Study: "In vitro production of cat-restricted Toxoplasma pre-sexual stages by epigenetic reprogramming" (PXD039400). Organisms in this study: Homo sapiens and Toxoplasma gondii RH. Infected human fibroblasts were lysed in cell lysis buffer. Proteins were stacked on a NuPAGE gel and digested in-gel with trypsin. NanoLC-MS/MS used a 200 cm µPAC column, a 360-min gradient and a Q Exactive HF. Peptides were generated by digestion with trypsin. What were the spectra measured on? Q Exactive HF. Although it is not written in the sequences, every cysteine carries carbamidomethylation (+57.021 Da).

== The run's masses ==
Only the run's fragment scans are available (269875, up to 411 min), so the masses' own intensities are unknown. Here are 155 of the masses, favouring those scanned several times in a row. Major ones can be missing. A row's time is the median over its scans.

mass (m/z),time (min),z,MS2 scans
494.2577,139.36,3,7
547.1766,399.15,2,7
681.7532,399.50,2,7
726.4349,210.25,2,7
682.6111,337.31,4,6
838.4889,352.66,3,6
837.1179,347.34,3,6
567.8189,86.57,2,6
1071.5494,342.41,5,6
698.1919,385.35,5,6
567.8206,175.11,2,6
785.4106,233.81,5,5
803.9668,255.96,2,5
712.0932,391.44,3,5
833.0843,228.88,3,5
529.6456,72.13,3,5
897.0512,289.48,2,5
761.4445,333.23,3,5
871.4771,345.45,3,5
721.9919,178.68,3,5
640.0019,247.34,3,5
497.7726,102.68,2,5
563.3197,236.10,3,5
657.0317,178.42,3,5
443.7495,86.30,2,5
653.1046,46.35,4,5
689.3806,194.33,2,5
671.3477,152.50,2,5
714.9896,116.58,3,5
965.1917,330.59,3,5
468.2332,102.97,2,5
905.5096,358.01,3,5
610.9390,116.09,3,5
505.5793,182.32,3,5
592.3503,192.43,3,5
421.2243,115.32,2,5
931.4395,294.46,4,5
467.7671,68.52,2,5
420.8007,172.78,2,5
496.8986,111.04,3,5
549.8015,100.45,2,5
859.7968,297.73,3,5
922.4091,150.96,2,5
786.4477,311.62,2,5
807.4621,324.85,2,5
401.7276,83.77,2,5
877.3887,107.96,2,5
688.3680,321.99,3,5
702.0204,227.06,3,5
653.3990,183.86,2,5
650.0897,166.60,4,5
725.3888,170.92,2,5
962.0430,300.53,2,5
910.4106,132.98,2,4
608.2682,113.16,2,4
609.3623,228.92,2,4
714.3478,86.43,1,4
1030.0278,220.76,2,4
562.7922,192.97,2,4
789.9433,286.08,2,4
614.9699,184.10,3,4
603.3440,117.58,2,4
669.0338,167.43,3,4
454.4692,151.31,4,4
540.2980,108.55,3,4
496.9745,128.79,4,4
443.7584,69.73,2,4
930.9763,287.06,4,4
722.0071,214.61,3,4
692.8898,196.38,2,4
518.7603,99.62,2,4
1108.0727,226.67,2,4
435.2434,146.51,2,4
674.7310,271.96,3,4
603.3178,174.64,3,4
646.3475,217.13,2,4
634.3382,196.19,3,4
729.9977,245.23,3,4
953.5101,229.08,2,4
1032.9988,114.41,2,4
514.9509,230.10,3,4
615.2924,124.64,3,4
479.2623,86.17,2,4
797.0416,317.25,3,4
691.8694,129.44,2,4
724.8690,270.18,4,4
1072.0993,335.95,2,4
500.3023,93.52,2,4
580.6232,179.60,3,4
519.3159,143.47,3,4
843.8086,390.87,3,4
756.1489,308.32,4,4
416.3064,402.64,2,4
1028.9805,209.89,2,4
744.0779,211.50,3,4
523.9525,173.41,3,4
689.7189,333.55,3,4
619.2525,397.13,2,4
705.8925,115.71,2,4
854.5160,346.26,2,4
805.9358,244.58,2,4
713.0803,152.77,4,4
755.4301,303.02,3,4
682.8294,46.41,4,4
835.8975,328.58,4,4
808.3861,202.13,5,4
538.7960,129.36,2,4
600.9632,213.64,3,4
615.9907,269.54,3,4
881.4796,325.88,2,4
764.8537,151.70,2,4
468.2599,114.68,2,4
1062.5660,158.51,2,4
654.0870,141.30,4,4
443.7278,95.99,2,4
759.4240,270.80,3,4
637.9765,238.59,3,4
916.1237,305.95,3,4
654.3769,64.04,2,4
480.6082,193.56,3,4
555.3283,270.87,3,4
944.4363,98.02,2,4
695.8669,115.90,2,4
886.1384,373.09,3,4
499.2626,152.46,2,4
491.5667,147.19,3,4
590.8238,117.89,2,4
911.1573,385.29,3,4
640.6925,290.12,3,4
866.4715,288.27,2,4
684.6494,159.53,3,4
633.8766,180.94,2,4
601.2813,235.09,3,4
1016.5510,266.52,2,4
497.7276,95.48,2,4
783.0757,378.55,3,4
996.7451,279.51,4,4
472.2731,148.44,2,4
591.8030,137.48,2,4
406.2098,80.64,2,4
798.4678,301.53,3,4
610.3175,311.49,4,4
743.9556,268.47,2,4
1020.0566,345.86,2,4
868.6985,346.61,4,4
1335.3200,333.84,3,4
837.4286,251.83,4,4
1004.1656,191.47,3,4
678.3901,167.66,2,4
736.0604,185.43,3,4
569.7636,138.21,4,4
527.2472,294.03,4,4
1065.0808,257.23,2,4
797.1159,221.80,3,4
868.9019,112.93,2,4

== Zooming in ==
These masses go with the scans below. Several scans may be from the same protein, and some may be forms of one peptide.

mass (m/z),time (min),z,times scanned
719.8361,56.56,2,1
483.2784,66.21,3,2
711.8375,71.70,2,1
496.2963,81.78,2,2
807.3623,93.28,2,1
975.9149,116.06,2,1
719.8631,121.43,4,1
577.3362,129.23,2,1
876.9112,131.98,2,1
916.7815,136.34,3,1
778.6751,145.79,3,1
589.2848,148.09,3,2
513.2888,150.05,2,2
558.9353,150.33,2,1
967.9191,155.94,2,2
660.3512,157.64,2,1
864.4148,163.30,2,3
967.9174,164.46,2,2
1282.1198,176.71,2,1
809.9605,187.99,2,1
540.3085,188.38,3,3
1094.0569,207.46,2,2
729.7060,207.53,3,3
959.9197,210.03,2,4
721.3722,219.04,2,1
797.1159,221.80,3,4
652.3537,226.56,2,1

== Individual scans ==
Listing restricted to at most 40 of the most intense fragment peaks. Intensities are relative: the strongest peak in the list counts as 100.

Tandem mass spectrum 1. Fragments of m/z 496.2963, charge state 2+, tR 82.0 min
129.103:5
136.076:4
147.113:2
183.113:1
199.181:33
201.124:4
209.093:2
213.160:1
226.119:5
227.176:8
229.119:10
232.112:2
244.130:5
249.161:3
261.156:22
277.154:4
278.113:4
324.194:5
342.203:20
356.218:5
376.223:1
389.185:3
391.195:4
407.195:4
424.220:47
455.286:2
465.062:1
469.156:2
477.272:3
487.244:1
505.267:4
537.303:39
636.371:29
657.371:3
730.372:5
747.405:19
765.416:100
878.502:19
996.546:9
Assignment: LIEVLYNK [99%]
What each peak is:
ion	m/z
y6	765.416
y3	424.220
y4	537.303
a2	199.181
y5	636.371
y2	261.156
int(IEV)	342.203
y6-H2O	747.405
y7	878.502
int(EV)	229.119
b2	227.176
y2-NH3	244.130
b3	356.218
int(IEV-H2O)	324.194
y1-H2O	129.103
int(YN)	278.113
int(LYN)	391.195
int(EV-CO)	201.124
int(LY)	277.154
immonium Y	136.076
y3-NH3	407.195
int(EVLY)	505.267
int(LY-CO)	249.161
y1	147.113
b4	455.286
int(VL)	213.160
int(VLY)	376.223

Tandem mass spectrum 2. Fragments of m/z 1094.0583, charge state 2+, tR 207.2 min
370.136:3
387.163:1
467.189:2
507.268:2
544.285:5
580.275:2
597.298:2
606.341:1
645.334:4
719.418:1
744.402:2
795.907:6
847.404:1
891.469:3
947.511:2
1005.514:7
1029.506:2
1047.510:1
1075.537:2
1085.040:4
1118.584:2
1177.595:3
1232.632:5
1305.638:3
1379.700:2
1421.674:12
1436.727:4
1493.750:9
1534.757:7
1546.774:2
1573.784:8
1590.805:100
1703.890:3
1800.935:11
Assignment: QSGNPLPGGFNLNFVTPSGQR [99%]
What each peak is:
ion	m/z
y15	1590.805
y17	1800.935
y14	1493.750
y15-NH3	1573.784
y9	1005.514
y15^2+	795.907
y5	544.285
y11	1232.632
y6	645.334
precursor-H2O^2+	1085.040
y13	1436.727
y16	1703.890
y8	891.469
b4-NH3	370.136
y7	744.402
b5-NH3	467.189
y12	1379.700
b6-NH3	580.275
b6	597.298
b4	387.163

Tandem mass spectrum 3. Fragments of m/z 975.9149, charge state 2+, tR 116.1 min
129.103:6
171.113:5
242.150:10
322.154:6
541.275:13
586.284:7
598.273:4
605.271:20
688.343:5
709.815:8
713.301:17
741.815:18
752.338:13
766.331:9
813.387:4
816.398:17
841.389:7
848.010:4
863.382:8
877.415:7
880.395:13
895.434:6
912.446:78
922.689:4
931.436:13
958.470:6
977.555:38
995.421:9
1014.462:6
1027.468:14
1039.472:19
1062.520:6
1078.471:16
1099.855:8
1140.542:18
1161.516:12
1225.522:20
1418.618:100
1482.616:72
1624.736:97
Assignment: AVAYPCFM(ox)DQFPADM(ox)R [90%]
What each peak is:
ion	m/z
y12-CH4SO	1482.616
y10-CH4SO	1225.522
y5	605.271
y7-CH4SO	816.398
y6	752.338
y5-CH4SO	541.275
y7	880.395
b3	242.150
y8	995.421
y7-NH3	863.382
y2	322.154
b2	171.113
y6-CH4SO	688.343
Probable co-eluting peptide: AQKPEEELDPTQYFEK, charge 2, m/z 976.47; its peaks: y4 586.284, y7 912.446, y8 1027.468, y13 1624.736

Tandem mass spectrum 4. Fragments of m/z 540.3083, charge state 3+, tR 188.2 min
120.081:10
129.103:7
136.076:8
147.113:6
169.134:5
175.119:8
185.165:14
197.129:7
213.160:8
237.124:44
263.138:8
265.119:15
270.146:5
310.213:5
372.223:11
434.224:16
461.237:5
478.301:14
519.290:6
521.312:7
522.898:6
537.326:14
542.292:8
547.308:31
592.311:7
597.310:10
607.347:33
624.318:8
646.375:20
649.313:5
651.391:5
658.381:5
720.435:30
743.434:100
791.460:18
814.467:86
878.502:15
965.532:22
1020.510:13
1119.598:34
Assignment: IVTSVGPSSAIEFALK [99%]
What each peak is:
ion	m/z
y11	1119.598
y5	607.347
y6	720.435
y9	965.532
y7	791.460
y8	878.502
y4	478.301
a2	185.165
immonium F	120.081
b2	213.160
y1-H2O	129.103
y1	147.113
int(AIEF)	461.237

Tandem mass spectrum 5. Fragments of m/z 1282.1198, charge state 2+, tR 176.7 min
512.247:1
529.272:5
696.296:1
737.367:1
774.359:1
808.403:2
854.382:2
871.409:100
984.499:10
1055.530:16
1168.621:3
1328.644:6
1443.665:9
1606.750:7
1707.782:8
Assignment: LISAVENETYDCIAIPGGMPGAER [90%]
What each peak is:
ion	m/z
y9	871.409
y11	1055.530
y10	984.499
y14	1443.665
y16	1707.782
y15	1606.750
y13	1328.644
y5	529.272
y12	1168.621
y16^2+	854.382
y5-NH3	512.247
y8	774.359

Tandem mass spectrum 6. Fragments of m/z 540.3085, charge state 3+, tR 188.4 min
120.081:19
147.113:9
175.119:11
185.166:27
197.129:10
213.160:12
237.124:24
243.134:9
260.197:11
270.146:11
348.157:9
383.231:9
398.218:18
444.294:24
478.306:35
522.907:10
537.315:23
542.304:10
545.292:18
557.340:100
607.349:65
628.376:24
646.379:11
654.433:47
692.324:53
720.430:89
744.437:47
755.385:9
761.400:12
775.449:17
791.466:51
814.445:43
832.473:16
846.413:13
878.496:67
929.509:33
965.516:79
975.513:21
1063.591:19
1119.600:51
The same precursor as scan 4 and at about the same time. Shared peaks include that scan's y1, y4, y5, y6, y7, y8, y9 and y11.
Assignment: IVTSVGPSSAIEFALK [99%]
What each peak is:
ion	m/z
b6	557.340
y6	720.430
y9	965.516
y8	878.496
y5	607.349
y7	791.466
y11	1119.600
y4	478.306
a2	185.166
immonium F	120.081
b2	213.160
y2	260.197
int(IE)	243.134
int(EFA)	348.157
b4-H2O	383.231
y1	147.113

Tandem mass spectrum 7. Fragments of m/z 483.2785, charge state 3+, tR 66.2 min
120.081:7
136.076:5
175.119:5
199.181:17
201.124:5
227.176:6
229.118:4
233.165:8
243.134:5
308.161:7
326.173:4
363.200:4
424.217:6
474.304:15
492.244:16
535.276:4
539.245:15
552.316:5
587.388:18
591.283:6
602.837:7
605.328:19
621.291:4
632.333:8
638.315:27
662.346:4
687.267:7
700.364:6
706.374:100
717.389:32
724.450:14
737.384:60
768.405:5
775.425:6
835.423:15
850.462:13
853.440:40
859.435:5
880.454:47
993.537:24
Against scan 1, the neutral mass is about 456.24 Da heavier. Shared peaks include that scan's b2. Moved by the same mass: that scan's y2 to 717.389 (y6 here), y3 to 880.454 (y7 here), y4 to 993.537 (y8 here).
Assignment: LIEVLYNKEQAK [90%]
What each peak is:
ion	m/z
y7	880.454
y6	717.389
y8	993.537
a2	199.181
b2	227.176
y6-NH3	700.364
y2-NH3	201.124
immonium Y	136.076
Probable co-eluting peptide: IFTIESTR, charge 2, m/z 483.77; its peaks: y1 175.119, y3 363.200, y4 492.244, y5 605.328, y6 706.374, y7 853.440

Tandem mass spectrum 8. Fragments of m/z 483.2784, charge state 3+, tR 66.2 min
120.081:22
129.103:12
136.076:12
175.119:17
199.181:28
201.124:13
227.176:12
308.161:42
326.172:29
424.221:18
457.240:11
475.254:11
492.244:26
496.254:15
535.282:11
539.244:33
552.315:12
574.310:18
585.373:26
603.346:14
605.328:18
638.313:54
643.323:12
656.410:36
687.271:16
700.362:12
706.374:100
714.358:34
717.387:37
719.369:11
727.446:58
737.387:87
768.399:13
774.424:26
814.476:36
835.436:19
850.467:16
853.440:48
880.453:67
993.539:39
The same precursor as scan 7 and at about the same time. Shared peaks include that scan's b2, y6, y7 and y8.
Assignment: LIEVLYNKEQAK [99%]
What each peak is:
ion	m/z
y7	880.453
y8	993.539
y6	717.387
a2	199.181
y5	603.346
y2-NH3	201.124
immonium Y	136.076
y1-H2O	129.103
y6-NH3	700.362
b2	227.176
y4	475.254
y4-H2O	457.240
Probable co-eluting peptide: IFTIESTR, charge 2, m/z 483.77; its peaks: y1 175.119, y4 492.244, y5 605.328, y6 706.374, y7 853.440

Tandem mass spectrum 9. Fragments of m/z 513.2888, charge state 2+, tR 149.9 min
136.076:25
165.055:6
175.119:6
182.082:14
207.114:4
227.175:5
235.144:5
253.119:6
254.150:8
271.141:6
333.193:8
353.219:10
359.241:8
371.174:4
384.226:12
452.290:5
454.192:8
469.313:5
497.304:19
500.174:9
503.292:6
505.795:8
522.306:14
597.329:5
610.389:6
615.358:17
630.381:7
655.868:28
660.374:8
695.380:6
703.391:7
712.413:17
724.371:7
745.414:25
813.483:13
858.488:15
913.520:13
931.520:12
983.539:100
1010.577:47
Assignment: IAAQLLYAY [99%]
What each peak is:
ion	m/z
immonium Y	136.076
b5	497.304
y1	182.082
b4	384.226
y2	253.119
b6	610.389
a5	469.313

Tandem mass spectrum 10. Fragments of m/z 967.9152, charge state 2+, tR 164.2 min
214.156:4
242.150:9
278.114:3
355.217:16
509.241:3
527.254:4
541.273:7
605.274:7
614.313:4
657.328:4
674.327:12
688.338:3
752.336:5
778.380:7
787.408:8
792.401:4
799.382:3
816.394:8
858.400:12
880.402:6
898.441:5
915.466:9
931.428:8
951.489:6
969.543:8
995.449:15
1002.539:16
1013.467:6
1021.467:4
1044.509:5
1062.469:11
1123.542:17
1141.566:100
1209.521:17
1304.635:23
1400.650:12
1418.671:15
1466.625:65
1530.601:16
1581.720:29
Compared with scan 3, the neutral mass is about 16.00 Da lighter. Recurring here: scan 3's b3, y5, y6 and y7.
Assignment: AVAYPCFMDQFPADM(ox)R [90%]
What each peak is:
ion	m/z
y12-CH4SO	1466.625
y12	1530.601
y9-CH4SO	1062.469
b3	242.150
y8-CH4SO	931.428
y5-CH4SO	541.273
y5	605.274
y7	880.402
y6	752.336
a3	214.156
y6-CH4SO	688.338

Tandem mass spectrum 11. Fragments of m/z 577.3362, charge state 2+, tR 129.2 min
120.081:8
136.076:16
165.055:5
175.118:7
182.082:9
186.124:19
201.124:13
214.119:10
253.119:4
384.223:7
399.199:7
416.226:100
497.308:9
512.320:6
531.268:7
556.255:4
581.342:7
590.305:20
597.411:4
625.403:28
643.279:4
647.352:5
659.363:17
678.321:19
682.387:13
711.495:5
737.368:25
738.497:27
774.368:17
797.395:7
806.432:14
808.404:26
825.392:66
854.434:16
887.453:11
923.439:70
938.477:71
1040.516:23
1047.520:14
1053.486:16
Compared with scan 9, the neutral mass is about 128.09 Da heavier. Shared peaks include scan 9's y1 and y2. Shifted by that mass: that scan's b4 to 512.320 (b5 here), b5 to 625.403 (b6 here).
Assignment: KIAAQLLYAY [90%]
What each peak is:
ion	m/z
b6	625.403
immonium Y	136.076
y1	182.082
b5	512.320
a6	597.411
y2	253.119
Probable co-eluting peptide: NVIFFDPSGR, charge 2, m/z 576.30; its peaks: y1 175.118, b2 214.119, y4 416.226, y6 678.321, y7 825.392, y8 938.477

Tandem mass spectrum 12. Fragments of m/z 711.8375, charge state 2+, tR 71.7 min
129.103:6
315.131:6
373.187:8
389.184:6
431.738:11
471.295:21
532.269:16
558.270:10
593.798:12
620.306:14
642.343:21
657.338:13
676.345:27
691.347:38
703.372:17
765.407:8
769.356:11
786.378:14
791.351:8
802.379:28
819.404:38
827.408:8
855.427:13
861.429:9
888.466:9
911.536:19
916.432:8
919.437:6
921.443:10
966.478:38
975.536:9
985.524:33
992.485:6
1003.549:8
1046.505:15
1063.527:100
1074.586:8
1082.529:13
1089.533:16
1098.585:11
Assignment: TSGNPFQANVEMK [90%]
What each peak is:
ion	m/z
y9	1063.527
y8	966.478
y7	819.404
y6	691.347
y7-NH3	802.379
y9^2+	532.269
y9-NH3	1046.505
y5	620.306
int(PFQANV)	657.338
int(PFQAN)	558.270
int(PFQ)	373.187
y1-H2O	129.103
y3-H2O	389.184

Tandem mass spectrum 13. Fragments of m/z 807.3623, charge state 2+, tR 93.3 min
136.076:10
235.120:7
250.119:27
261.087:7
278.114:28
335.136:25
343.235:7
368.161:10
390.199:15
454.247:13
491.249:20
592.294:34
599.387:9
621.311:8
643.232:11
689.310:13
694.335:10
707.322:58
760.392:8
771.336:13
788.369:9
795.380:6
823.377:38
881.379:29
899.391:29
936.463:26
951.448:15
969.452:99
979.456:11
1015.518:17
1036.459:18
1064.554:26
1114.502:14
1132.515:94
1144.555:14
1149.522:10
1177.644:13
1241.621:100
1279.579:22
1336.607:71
Assignment: NYGFYYVDTTGEGK [99%]
What each peak is:
ion	m/z
y9	969.452
y10	1132.515
y12	1336.607
y7	707.322
y6	592.294
b2	278.114
a2	250.119
b3	335.136
y11	1279.579
y5	491.249
y9-H2O	951.448
y4	390.199
y10-H2O	1114.502
y7-H2O	689.310
immonium Y	136.076
int(YGF)	368.161
b2-NH3	261.087
Probable co-eluting peptide: IKPHLMSQELPEDWDKQPVK, charge 3, m/z 806.76; its peaks: y3 343.235, y5 599.387, y8 1015.518, b9 1064.554, b10 1177.644, y10 1241.621

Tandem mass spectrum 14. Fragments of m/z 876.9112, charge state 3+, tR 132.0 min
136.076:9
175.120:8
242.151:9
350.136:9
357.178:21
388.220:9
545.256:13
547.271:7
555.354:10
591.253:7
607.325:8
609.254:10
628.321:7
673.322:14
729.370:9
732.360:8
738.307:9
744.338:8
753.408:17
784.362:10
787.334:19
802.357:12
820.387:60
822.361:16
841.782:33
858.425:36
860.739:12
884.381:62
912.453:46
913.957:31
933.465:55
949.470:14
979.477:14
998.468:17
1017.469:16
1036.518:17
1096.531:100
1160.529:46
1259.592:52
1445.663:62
Assignment: unidentified

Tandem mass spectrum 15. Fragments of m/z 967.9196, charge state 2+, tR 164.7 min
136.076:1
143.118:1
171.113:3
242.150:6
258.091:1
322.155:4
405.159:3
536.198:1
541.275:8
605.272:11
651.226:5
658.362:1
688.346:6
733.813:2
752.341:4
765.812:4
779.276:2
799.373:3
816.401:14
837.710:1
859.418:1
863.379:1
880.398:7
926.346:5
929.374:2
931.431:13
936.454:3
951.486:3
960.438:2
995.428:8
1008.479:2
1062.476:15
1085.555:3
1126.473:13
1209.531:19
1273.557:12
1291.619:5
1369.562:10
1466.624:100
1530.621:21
The same precursor as scan 10. Recurring here: that scan's b3, y5, y6, y7 and y12.
Assignment: AVAYPCFMDQFPADM(ox)R [99%]
What each peak is:
ion	m/z
y12-CH4SO	1466.624
y12	1530.621
y10-CH4SO	1209.531
y9-CH4SO	1062.476
y7-CH4SO	816.401
y8-CH4SO	931.431
y9	1126.473
y5	605.272
y11-CH4SO	1369.562
y5-CH4SO	541.275
y8	995.428
y7	880.398
b3	242.150
y6-CH4SO	688.346
int(PCFMD)	651.226
y2	322.155
y6	752.341
y12^2+	765.812
int(PCF)	405.159
b2	171.113
y12-CH4SO^2+	733.813
immonium Y	136.076
y7-NH3	863.379
int(PCFM)	536.198
a2	143.118

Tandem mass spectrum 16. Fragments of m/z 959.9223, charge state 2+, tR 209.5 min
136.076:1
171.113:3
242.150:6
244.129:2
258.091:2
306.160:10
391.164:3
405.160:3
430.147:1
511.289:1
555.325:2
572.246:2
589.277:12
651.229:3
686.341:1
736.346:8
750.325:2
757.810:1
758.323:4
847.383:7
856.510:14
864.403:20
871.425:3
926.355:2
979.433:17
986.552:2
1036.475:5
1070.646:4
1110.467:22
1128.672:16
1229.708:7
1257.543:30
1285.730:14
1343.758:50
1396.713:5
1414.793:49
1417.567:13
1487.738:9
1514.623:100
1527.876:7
Compared with scan 10, this peptide measures about 15.99 Da lighter. Shared peaks include that scan's b3. Moved by the same mass: that scan's y5 to 589.277, y6 to 736.346, y7 to 864.403, y12 to 1514.623.
Assignment: AVAYPCFMDQFPADMR [99%]
What each peak is:
ion	m/z
y12	1514.623
y10	1257.543
y9	1110.467
y7	864.403
y8	979.433
y11	1417.567
y5	589.277
y2	306.160
y6	736.346
y7-NH3	847.383
b3	242.150
b2	171.113
int(PCFMD)	651.229
int(PCF)	405.160
int(PC)	258.091
y5-NH3	572.246
y12^2+	757.810
immonium Y	136.076
Probable co-eluting peptide: SVGM(ox)IAGGTGITPMLQVIR, charge 2, m/z 959.02; its peaks: b3 244.129, b4 391.164, y7 856.510, y9 1070.646, y12 1285.730

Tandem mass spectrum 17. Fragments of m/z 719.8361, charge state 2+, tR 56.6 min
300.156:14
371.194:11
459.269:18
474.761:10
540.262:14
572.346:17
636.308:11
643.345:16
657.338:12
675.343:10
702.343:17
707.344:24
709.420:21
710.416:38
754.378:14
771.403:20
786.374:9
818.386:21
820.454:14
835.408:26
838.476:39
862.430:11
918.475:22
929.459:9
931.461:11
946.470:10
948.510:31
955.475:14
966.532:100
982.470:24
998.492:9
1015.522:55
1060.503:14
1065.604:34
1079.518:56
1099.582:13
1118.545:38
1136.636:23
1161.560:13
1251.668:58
Relative to scan 12, the neutral mass is about 16.00 Da heavier. Shifted by that mass: scan 12's y5 to 636.308, y6 to 707.344, y7 to 835.408, y8 to 982.470, y9 to 1079.518.
Assignment: TSGNPFQANVEM(ox)K [90%]
What each peak is:
ion	m/z
y9	1079.518
y9-CH4SO	1015.522
y7	835.408
y8	982.470
y6	707.344
y8-CH4SO	918.475
y7-NH3	818.386
y7-CH4SO	771.403
y6-CH4SO	643.345
y9^2+	540.262
y5	636.308
b10-H2O	998.492

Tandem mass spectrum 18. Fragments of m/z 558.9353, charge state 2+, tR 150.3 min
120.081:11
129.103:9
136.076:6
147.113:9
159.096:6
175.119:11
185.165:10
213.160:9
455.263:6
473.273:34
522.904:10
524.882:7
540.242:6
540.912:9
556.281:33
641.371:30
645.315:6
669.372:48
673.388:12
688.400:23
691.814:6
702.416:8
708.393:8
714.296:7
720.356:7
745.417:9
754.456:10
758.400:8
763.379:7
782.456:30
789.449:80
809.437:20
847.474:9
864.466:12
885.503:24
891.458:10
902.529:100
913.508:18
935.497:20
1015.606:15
Assignment: no confident match

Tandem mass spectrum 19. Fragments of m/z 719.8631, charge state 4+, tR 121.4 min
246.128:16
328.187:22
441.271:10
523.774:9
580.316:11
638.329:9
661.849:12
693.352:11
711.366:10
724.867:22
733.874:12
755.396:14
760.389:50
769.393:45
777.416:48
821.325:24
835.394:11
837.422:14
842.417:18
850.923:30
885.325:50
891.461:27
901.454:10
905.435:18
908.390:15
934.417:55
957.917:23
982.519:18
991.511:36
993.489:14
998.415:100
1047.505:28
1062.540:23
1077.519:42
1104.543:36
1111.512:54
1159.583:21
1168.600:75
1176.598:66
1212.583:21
Assignment: KSVTENHHLIYGSAYVGENPDAFISK [45%]; or KSVTENHHLIYGSAYVGENPDAFLSK [45%]
What each peak is, taking the likeliest candidate:
ion	m/z
y11	1176.598
y7-NH3	760.389
y7	777.416
b14^2+	769.393
y10	1077.519
b15^2+	850.923
y8	891.461
b13-H2O^2+	724.867
b15-NH3^2+	842.417
b18^2+	993.489
b11^2+	661.849
b13^2+	733.874
b10^2+	580.316
b9^2+	523.774

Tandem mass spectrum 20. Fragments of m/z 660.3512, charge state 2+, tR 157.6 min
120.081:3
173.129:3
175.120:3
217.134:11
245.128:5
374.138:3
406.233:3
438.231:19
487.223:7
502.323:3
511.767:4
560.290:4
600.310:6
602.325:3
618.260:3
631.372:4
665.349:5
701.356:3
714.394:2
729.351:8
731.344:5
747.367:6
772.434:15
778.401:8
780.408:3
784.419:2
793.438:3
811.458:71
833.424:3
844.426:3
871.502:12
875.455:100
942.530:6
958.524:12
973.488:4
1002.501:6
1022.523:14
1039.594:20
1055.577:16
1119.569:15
Assignment: ISPFPM(ox)ELLEK [99%]
What each peak is:
ion	m/z
y7	875.455
y7-CH4SO	811.458
y7^2+	438.231
y9-CH4SO	1055.577
y9	1119.569
y8	1022.523
y8-CH4SO	958.524
int(PF-CO)	217.134
int(PM(ox)ELLE)	729.351
y6	778.401
int(PM(ox)EL)	487.223
int(PM(ox)ELL)	600.310
int(PFPM(ox)EL)	731.344
int(PF)	245.128
y8^2+	511.767
y9^2+	560.290
y5	631.372
y7-CH4SO^2+	406.233
int(PM(ox)E)	374.138
a2	173.129
y4	502.323
immonium F	120.081
int(PFPM(ox)E)	618.260

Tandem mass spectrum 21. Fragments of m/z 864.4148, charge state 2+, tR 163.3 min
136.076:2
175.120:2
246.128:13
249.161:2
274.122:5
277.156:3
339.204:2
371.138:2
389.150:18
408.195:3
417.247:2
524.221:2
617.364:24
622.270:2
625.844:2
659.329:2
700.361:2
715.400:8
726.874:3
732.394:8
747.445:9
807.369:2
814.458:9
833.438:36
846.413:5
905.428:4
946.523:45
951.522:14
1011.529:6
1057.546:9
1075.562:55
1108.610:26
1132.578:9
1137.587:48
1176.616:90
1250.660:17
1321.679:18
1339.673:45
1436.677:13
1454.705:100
Assignment: CLDYTELTDTVIER [99%]
What each peak is:
ion	m/z
y12	1454.705
y10	1176.616
y9	1075.562
y11	1339.673
y8	946.523
y7	833.438
y5	617.364
b3	389.150
y11-H2O	1321.679
a2	246.128
y6	732.394
b2	274.122
y1	175.120
b3-H2O	371.138
immonium Y	136.076
y3	417.247

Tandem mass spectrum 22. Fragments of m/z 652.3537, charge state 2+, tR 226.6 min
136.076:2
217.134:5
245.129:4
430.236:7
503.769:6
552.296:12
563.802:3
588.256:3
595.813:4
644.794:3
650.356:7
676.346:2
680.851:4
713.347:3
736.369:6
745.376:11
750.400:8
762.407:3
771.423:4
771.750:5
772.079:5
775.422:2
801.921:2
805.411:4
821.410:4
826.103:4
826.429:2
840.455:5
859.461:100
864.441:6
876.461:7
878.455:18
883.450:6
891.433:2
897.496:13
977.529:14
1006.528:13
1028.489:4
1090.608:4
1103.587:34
Compared with scan 20, the neutral mass is about 15.99 Da lighter. Moved by the same mass, divided by the ion's charge: scan 20's y6 to 762.407, y7 to 859.461, y7^2+ to 430.236, y8 to 1006.528, y8^2+ to 503.769.
Assignment: ISPFPMELLEK [99%]
What each peak is:
ion	m/z
y7	859.461
y9	1103.587
y8	1006.528
y9^2+	552.296
y6-NH3	745.376
y7^2+	430.236
y8^2+	503.769
int(PF-CO)	217.134
int(PF)	245.129
y10^2+	595.813
y6	762.407

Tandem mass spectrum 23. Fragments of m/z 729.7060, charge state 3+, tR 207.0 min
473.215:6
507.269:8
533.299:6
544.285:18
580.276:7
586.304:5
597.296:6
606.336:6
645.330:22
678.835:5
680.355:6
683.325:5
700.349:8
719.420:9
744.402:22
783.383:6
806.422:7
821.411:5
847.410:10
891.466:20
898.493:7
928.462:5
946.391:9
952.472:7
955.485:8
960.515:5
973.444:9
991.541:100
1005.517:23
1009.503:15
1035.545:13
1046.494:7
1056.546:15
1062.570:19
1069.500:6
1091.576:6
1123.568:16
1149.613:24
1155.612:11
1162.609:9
Same neutral mass as scan 2, at another charge and at about the same time. The peaks in common include scan 2's b6, y5, y6, y7, y8 and y9.
Assignment: QSGNPLPGGFNLNFVTPSGQR [90%]
What each peak is:
ion	m/z
y9	1005.517
y6	645.330
y7	744.402
y8	891.466
y5	544.285
b6-NH3	580.276
b6	597.296
b11	1069.500
int(PGGFN)	473.215

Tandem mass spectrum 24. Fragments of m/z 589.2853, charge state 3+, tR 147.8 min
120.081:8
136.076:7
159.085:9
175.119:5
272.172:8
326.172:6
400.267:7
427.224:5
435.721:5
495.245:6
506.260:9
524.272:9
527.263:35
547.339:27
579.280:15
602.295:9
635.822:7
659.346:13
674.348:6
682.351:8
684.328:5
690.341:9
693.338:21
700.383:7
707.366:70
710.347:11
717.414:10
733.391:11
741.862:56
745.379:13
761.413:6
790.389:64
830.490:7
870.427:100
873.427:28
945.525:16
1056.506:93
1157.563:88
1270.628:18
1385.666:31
Assignment: GEPPDLTWYCFKPR [99%]
What each peak is:
ion	m/z
y6	870.427
y7	1056.506
y8	1157.563
y5	707.366
y12^2+	790.389
y11^2+	741.862
y12^3+	527.263
y10	1385.666
y4	547.339
y10^2+	693.338
y9	1270.628
y8^2+	579.280
int(PPDLTW)	710.347
int(PPDLT)	524.272
y5-NH3	690.341
immonium F	120.081
y2	272.172
y9^2+	635.822
y3	400.267
immonium Y	136.076
int(PDL)	326.172
y1	175.119
y10-H2O^2+	684.328
y6^2+	435.721

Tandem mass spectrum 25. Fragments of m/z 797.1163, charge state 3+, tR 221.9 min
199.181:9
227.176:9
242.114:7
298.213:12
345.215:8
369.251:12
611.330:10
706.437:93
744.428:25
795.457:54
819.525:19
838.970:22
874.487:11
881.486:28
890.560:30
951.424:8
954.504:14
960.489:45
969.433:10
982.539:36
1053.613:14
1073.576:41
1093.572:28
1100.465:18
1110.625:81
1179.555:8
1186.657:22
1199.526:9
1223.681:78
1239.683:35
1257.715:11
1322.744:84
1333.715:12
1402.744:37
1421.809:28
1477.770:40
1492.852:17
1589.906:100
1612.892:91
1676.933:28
Assignment: LIAAICASPAVVLQTHGLLQGEK [99%]
What each peak is:
ion	m/z
y15	1589.906
y12	1322.744
y11	1223.681
y15^2+	795.457
y21-NH3^2+	1073.576
y9	982.539
y16	1676.933
y10-NH3	1093.572
y13	1421.809
y8	881.486
y7	744.428
y16^2+	838.970
y14	1492.852
y18^2+	954.504
b4	369.251
b3	298.213
y17^2+	874.487
b2	227.176
a2	199.181

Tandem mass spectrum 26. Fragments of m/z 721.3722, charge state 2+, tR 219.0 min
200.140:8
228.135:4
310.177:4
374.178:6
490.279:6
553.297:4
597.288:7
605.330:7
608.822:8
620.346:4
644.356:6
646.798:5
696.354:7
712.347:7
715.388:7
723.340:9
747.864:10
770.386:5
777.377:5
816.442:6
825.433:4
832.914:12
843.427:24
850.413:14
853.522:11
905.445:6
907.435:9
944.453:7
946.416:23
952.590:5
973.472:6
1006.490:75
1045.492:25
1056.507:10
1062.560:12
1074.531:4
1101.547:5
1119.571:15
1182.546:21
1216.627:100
Assignment: not identified

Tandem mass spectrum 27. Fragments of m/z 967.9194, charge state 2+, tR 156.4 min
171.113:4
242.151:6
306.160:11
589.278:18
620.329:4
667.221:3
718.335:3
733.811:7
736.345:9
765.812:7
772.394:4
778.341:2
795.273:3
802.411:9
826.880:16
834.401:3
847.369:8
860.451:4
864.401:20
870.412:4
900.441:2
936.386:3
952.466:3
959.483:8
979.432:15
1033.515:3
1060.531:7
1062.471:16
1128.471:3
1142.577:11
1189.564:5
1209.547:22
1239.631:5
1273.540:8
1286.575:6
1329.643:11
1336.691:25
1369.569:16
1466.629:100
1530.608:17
Same precursor as scan 15, but 8 min earlier. A modification may sit on another residue here, which would move the fragments between the two sites. Recurring here: scan 15's b2, b3, y12 and y12^2+.
Assignment: AVAYPCFM(ox)DQFPADMR [99%]
What each peak is:
ion	m/z
y12-CH4SO	1466.629
y7	864.401
y5	589.278
y12	1530.608
y11-CH4SO	1369.569
y9-CH4SO	1062.471
y8	979.432
y2	306.160
y6	736.345
y10	1273.540
y12^2+	765.812
y12-CH4SO^2+	733.811
b3	242.151
b2	171.113
int(PCFM(ox)D)	667.221
y6-H2O	718.335

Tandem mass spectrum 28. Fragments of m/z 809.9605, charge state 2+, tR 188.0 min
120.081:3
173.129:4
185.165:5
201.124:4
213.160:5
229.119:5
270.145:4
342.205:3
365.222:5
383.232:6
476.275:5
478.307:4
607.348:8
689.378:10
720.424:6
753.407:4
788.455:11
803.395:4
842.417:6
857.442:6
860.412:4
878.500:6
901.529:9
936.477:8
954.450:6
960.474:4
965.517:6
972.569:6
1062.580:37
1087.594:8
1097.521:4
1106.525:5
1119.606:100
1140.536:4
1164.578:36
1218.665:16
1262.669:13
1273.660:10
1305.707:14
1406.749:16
Same neutral mass as scan 6, in a different charge state and at about the same time. Shared peaks include that scan's b2, y4, y5, y6, y8, y9 and y11.
Assignment: IVTSVGPSSAIEFALK [99%]
What each peak is:
ion	m/z
y11	1119.606
y10	1062.580
y12	1218.665
y14	1406.749
y13	1305.707
y5	607.348
y9	965.517
b4-H2O	383.232
y6	720.424
y8	878.500
b2	213.160
a2	185.165
y4	478.307
y15^2+	753.407
int(VT)	201.124
int(VT-CO)	173.129
immonium F	120.081

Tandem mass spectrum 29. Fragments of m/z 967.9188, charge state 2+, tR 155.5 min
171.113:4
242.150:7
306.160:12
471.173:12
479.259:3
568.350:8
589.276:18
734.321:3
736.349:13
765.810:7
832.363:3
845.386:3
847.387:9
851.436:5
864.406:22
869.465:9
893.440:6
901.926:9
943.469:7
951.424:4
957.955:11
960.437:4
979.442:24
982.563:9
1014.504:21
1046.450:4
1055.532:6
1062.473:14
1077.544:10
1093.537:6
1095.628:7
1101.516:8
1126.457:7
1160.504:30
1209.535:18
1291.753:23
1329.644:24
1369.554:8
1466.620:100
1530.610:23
The same precursor as scan 27. Recurring here: that scan's b3, y2, y5, y6, y7, y8, y12 and y12^2+.
Assignment: AVAYPCFM(ox)DQFPADMR [99%]
What each peak is:
ion	m/z
y12-CH4SO	1466.620
y8	979.442
y12	1530.610
y7	864.406
y5	589.276
y10-CH4SO	1209.535
y9-CH4SO	1062.473
y6	736.349
y2	306.160
y7-NH3	847.387
y12^2+	765.810
b3	242.150
y9	1126.457
b2	171.113

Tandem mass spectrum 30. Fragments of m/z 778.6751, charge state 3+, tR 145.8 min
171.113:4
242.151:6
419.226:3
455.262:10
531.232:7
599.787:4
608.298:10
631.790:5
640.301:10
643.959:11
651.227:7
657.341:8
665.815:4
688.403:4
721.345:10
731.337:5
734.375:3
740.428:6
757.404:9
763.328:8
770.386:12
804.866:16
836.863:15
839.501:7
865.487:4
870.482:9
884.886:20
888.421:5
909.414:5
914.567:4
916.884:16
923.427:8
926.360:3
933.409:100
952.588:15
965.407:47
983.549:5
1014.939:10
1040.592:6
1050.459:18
Compared with scan 15, this peptide measures about 399.18 Da heavier. Shared peaks include scan 15's b2 and b3. Moved by the same mass, divided by the ion's charge: scan 15's y2 to 721.345 (y6 here), y12^2+ to 965.407 (y16^2+ here).
Assignment: AVAYPCFMDQFPADM(ox)RGEGR [90%]
What each peak is:
ion	m/z
y16-CH4SO^2+	933.409
y16^2+	965.407
y15-CH4SO^2+	884.886
y15^2+	916.884
y14-CH4SO^2+	804.866
y14^2+	836.863
y6	721.345
y11^2+	640.301
y11-CH4SO^2+	608.298
y6-CH4SO	657.341
y13^2+	763.328
int(PCFMD)	651.227
b3	242.151
y13-CH4SO^2+	731.337
y11-NH3^2+	631.790
b2	171.113
Probable co-eluting peptide: EVCTIIVSVVPNPK, charge 2, m/z 777.93; its peaks: y4 455.262, y7 740.428, y8 839.501, y9 952.588

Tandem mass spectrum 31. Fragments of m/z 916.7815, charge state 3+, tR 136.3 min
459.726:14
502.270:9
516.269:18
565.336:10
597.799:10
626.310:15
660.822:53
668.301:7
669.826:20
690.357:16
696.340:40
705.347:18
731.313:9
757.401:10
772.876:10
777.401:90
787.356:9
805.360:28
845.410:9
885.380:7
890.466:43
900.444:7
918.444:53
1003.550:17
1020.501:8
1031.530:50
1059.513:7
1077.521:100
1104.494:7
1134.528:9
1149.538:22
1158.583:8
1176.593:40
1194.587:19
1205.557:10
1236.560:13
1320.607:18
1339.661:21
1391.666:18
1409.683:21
Assignment: SVTENHHLIYGSAYVGENPDAFISK [50%]; or SVTENHHLIYGSAYVGENPDAFLSK [50%]
What each peak is, taking the likeliest candidate:
ion	m/z
y10	1077.521
b8	918.444
b12-H2O^2+	660.822
b9	1031.530
b13-H2O^2+	696.340
y11	1176.593
b7	805.360
y12	1339.661
b13	1409.683
b12^2+	669.826
b10	1194.587
b13^2+	705.347
b9^2+	516.269
b13-H2O	1391.666
b11^2+	626.310
b8^2+	459.726
b10^2+	597.799
y5	565.336
b7-H2O	787.356
y9	1020.501
y11-H2O	1158.583
y10-H2O	1059.513
b6	668.301

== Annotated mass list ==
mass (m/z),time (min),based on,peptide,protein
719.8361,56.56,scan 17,TSGNPFQANVEM(ox)K,AMA1
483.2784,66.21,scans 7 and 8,LIEVLYNKEQAK,DJ-1 family protein (B9PZH8)
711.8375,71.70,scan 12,TSGNPFQANVEMK,AMA1
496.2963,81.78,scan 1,LIEVLYNK,DJ-1 family protein (B9PZH8)
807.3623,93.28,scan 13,NYGFYYVDTTGEGK,AMA1
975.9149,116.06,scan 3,AVAYPCFM(ox)DQFPADM(ox)R,DJ-1 family protein (B9PZH8)
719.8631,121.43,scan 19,KSVTENHHLIYGSAYVGENPDAFISK (I or L uncertain),AMA1
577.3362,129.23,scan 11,KIAAQLLYAY,DJ-1 family protein (B9PZH8)
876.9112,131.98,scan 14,not assigned,-
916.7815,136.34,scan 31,SVTENHHLIYGSAYVGENPDAFISK (I or L uncertain),AMA1
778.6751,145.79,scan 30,AVAYPCFMDQFPADM(ox)RGEGR,DJ-1 family protein (B9PZH8)
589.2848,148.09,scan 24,GEPPDLTWYCFKPR,AMA1
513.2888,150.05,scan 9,IAAQLLYAY,DJ-1 family protein (B9PZH8)
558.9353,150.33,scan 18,not assigned,-
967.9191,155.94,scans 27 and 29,AVAYPCFM(ox)DQFPADMR,DJ-1 family protein (B9PZH8)
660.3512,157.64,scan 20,ISPFPM(ox)ELLEK,AMA1
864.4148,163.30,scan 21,CLDYTELTDTVIER,AMA1
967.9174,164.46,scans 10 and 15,AVAYPCFMDQFPADM(ox)R,DJ-1 family protein (B9PZH8)
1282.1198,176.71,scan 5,LISAVENETYDCIAIPGGMPGAER,DJ-1 family protein (B9PZH8)
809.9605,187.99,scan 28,IVTSVGPSSAIEFALK,DJ-1 family protein (B9PZH8)
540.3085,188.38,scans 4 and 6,IVTSVGPSSAIEFALK,DJ-1 family protein (B9PZH8)
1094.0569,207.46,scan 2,QSGNPLPGGFNLNFVTPSGQR,AMA1
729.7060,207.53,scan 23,QSGNPLPGGFNLNFVTPSGQR,AMA1
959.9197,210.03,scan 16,AVAYPCFMDQFPADMR,DJ-1 family protein (B9PZH8)
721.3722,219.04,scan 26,not assigned,-
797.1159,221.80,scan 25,LIAAICASPAVVLQTHGLLQGEK,DJ-1 family protein (B9PZH8)
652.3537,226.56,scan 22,ISPFPMELLEK,AMA1

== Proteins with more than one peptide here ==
- Scans 1, 3, 4, 5, 6, 7, 8, 9, 10, 11, 15, 16, 25, 27, 28, 29 and 30: 9 peptides of DJ-1 family protein (BN1205_031580, B9PZH8, Toxoplasma gondii). These scans cover residues 127-150, 170-212 and 219-256 of its 256 residues.
- Scans 2, 12, 13, 17, 19, 20, 21, 22, 23, 24 and 31: 8 peptides of Apical membrane antigen 1 (AMA1, B6KAM0, Toxoplasma gondii). These scans cover residues 67-79, 150-181, 246-285, 304-317 and 370-383 of its 569 residues.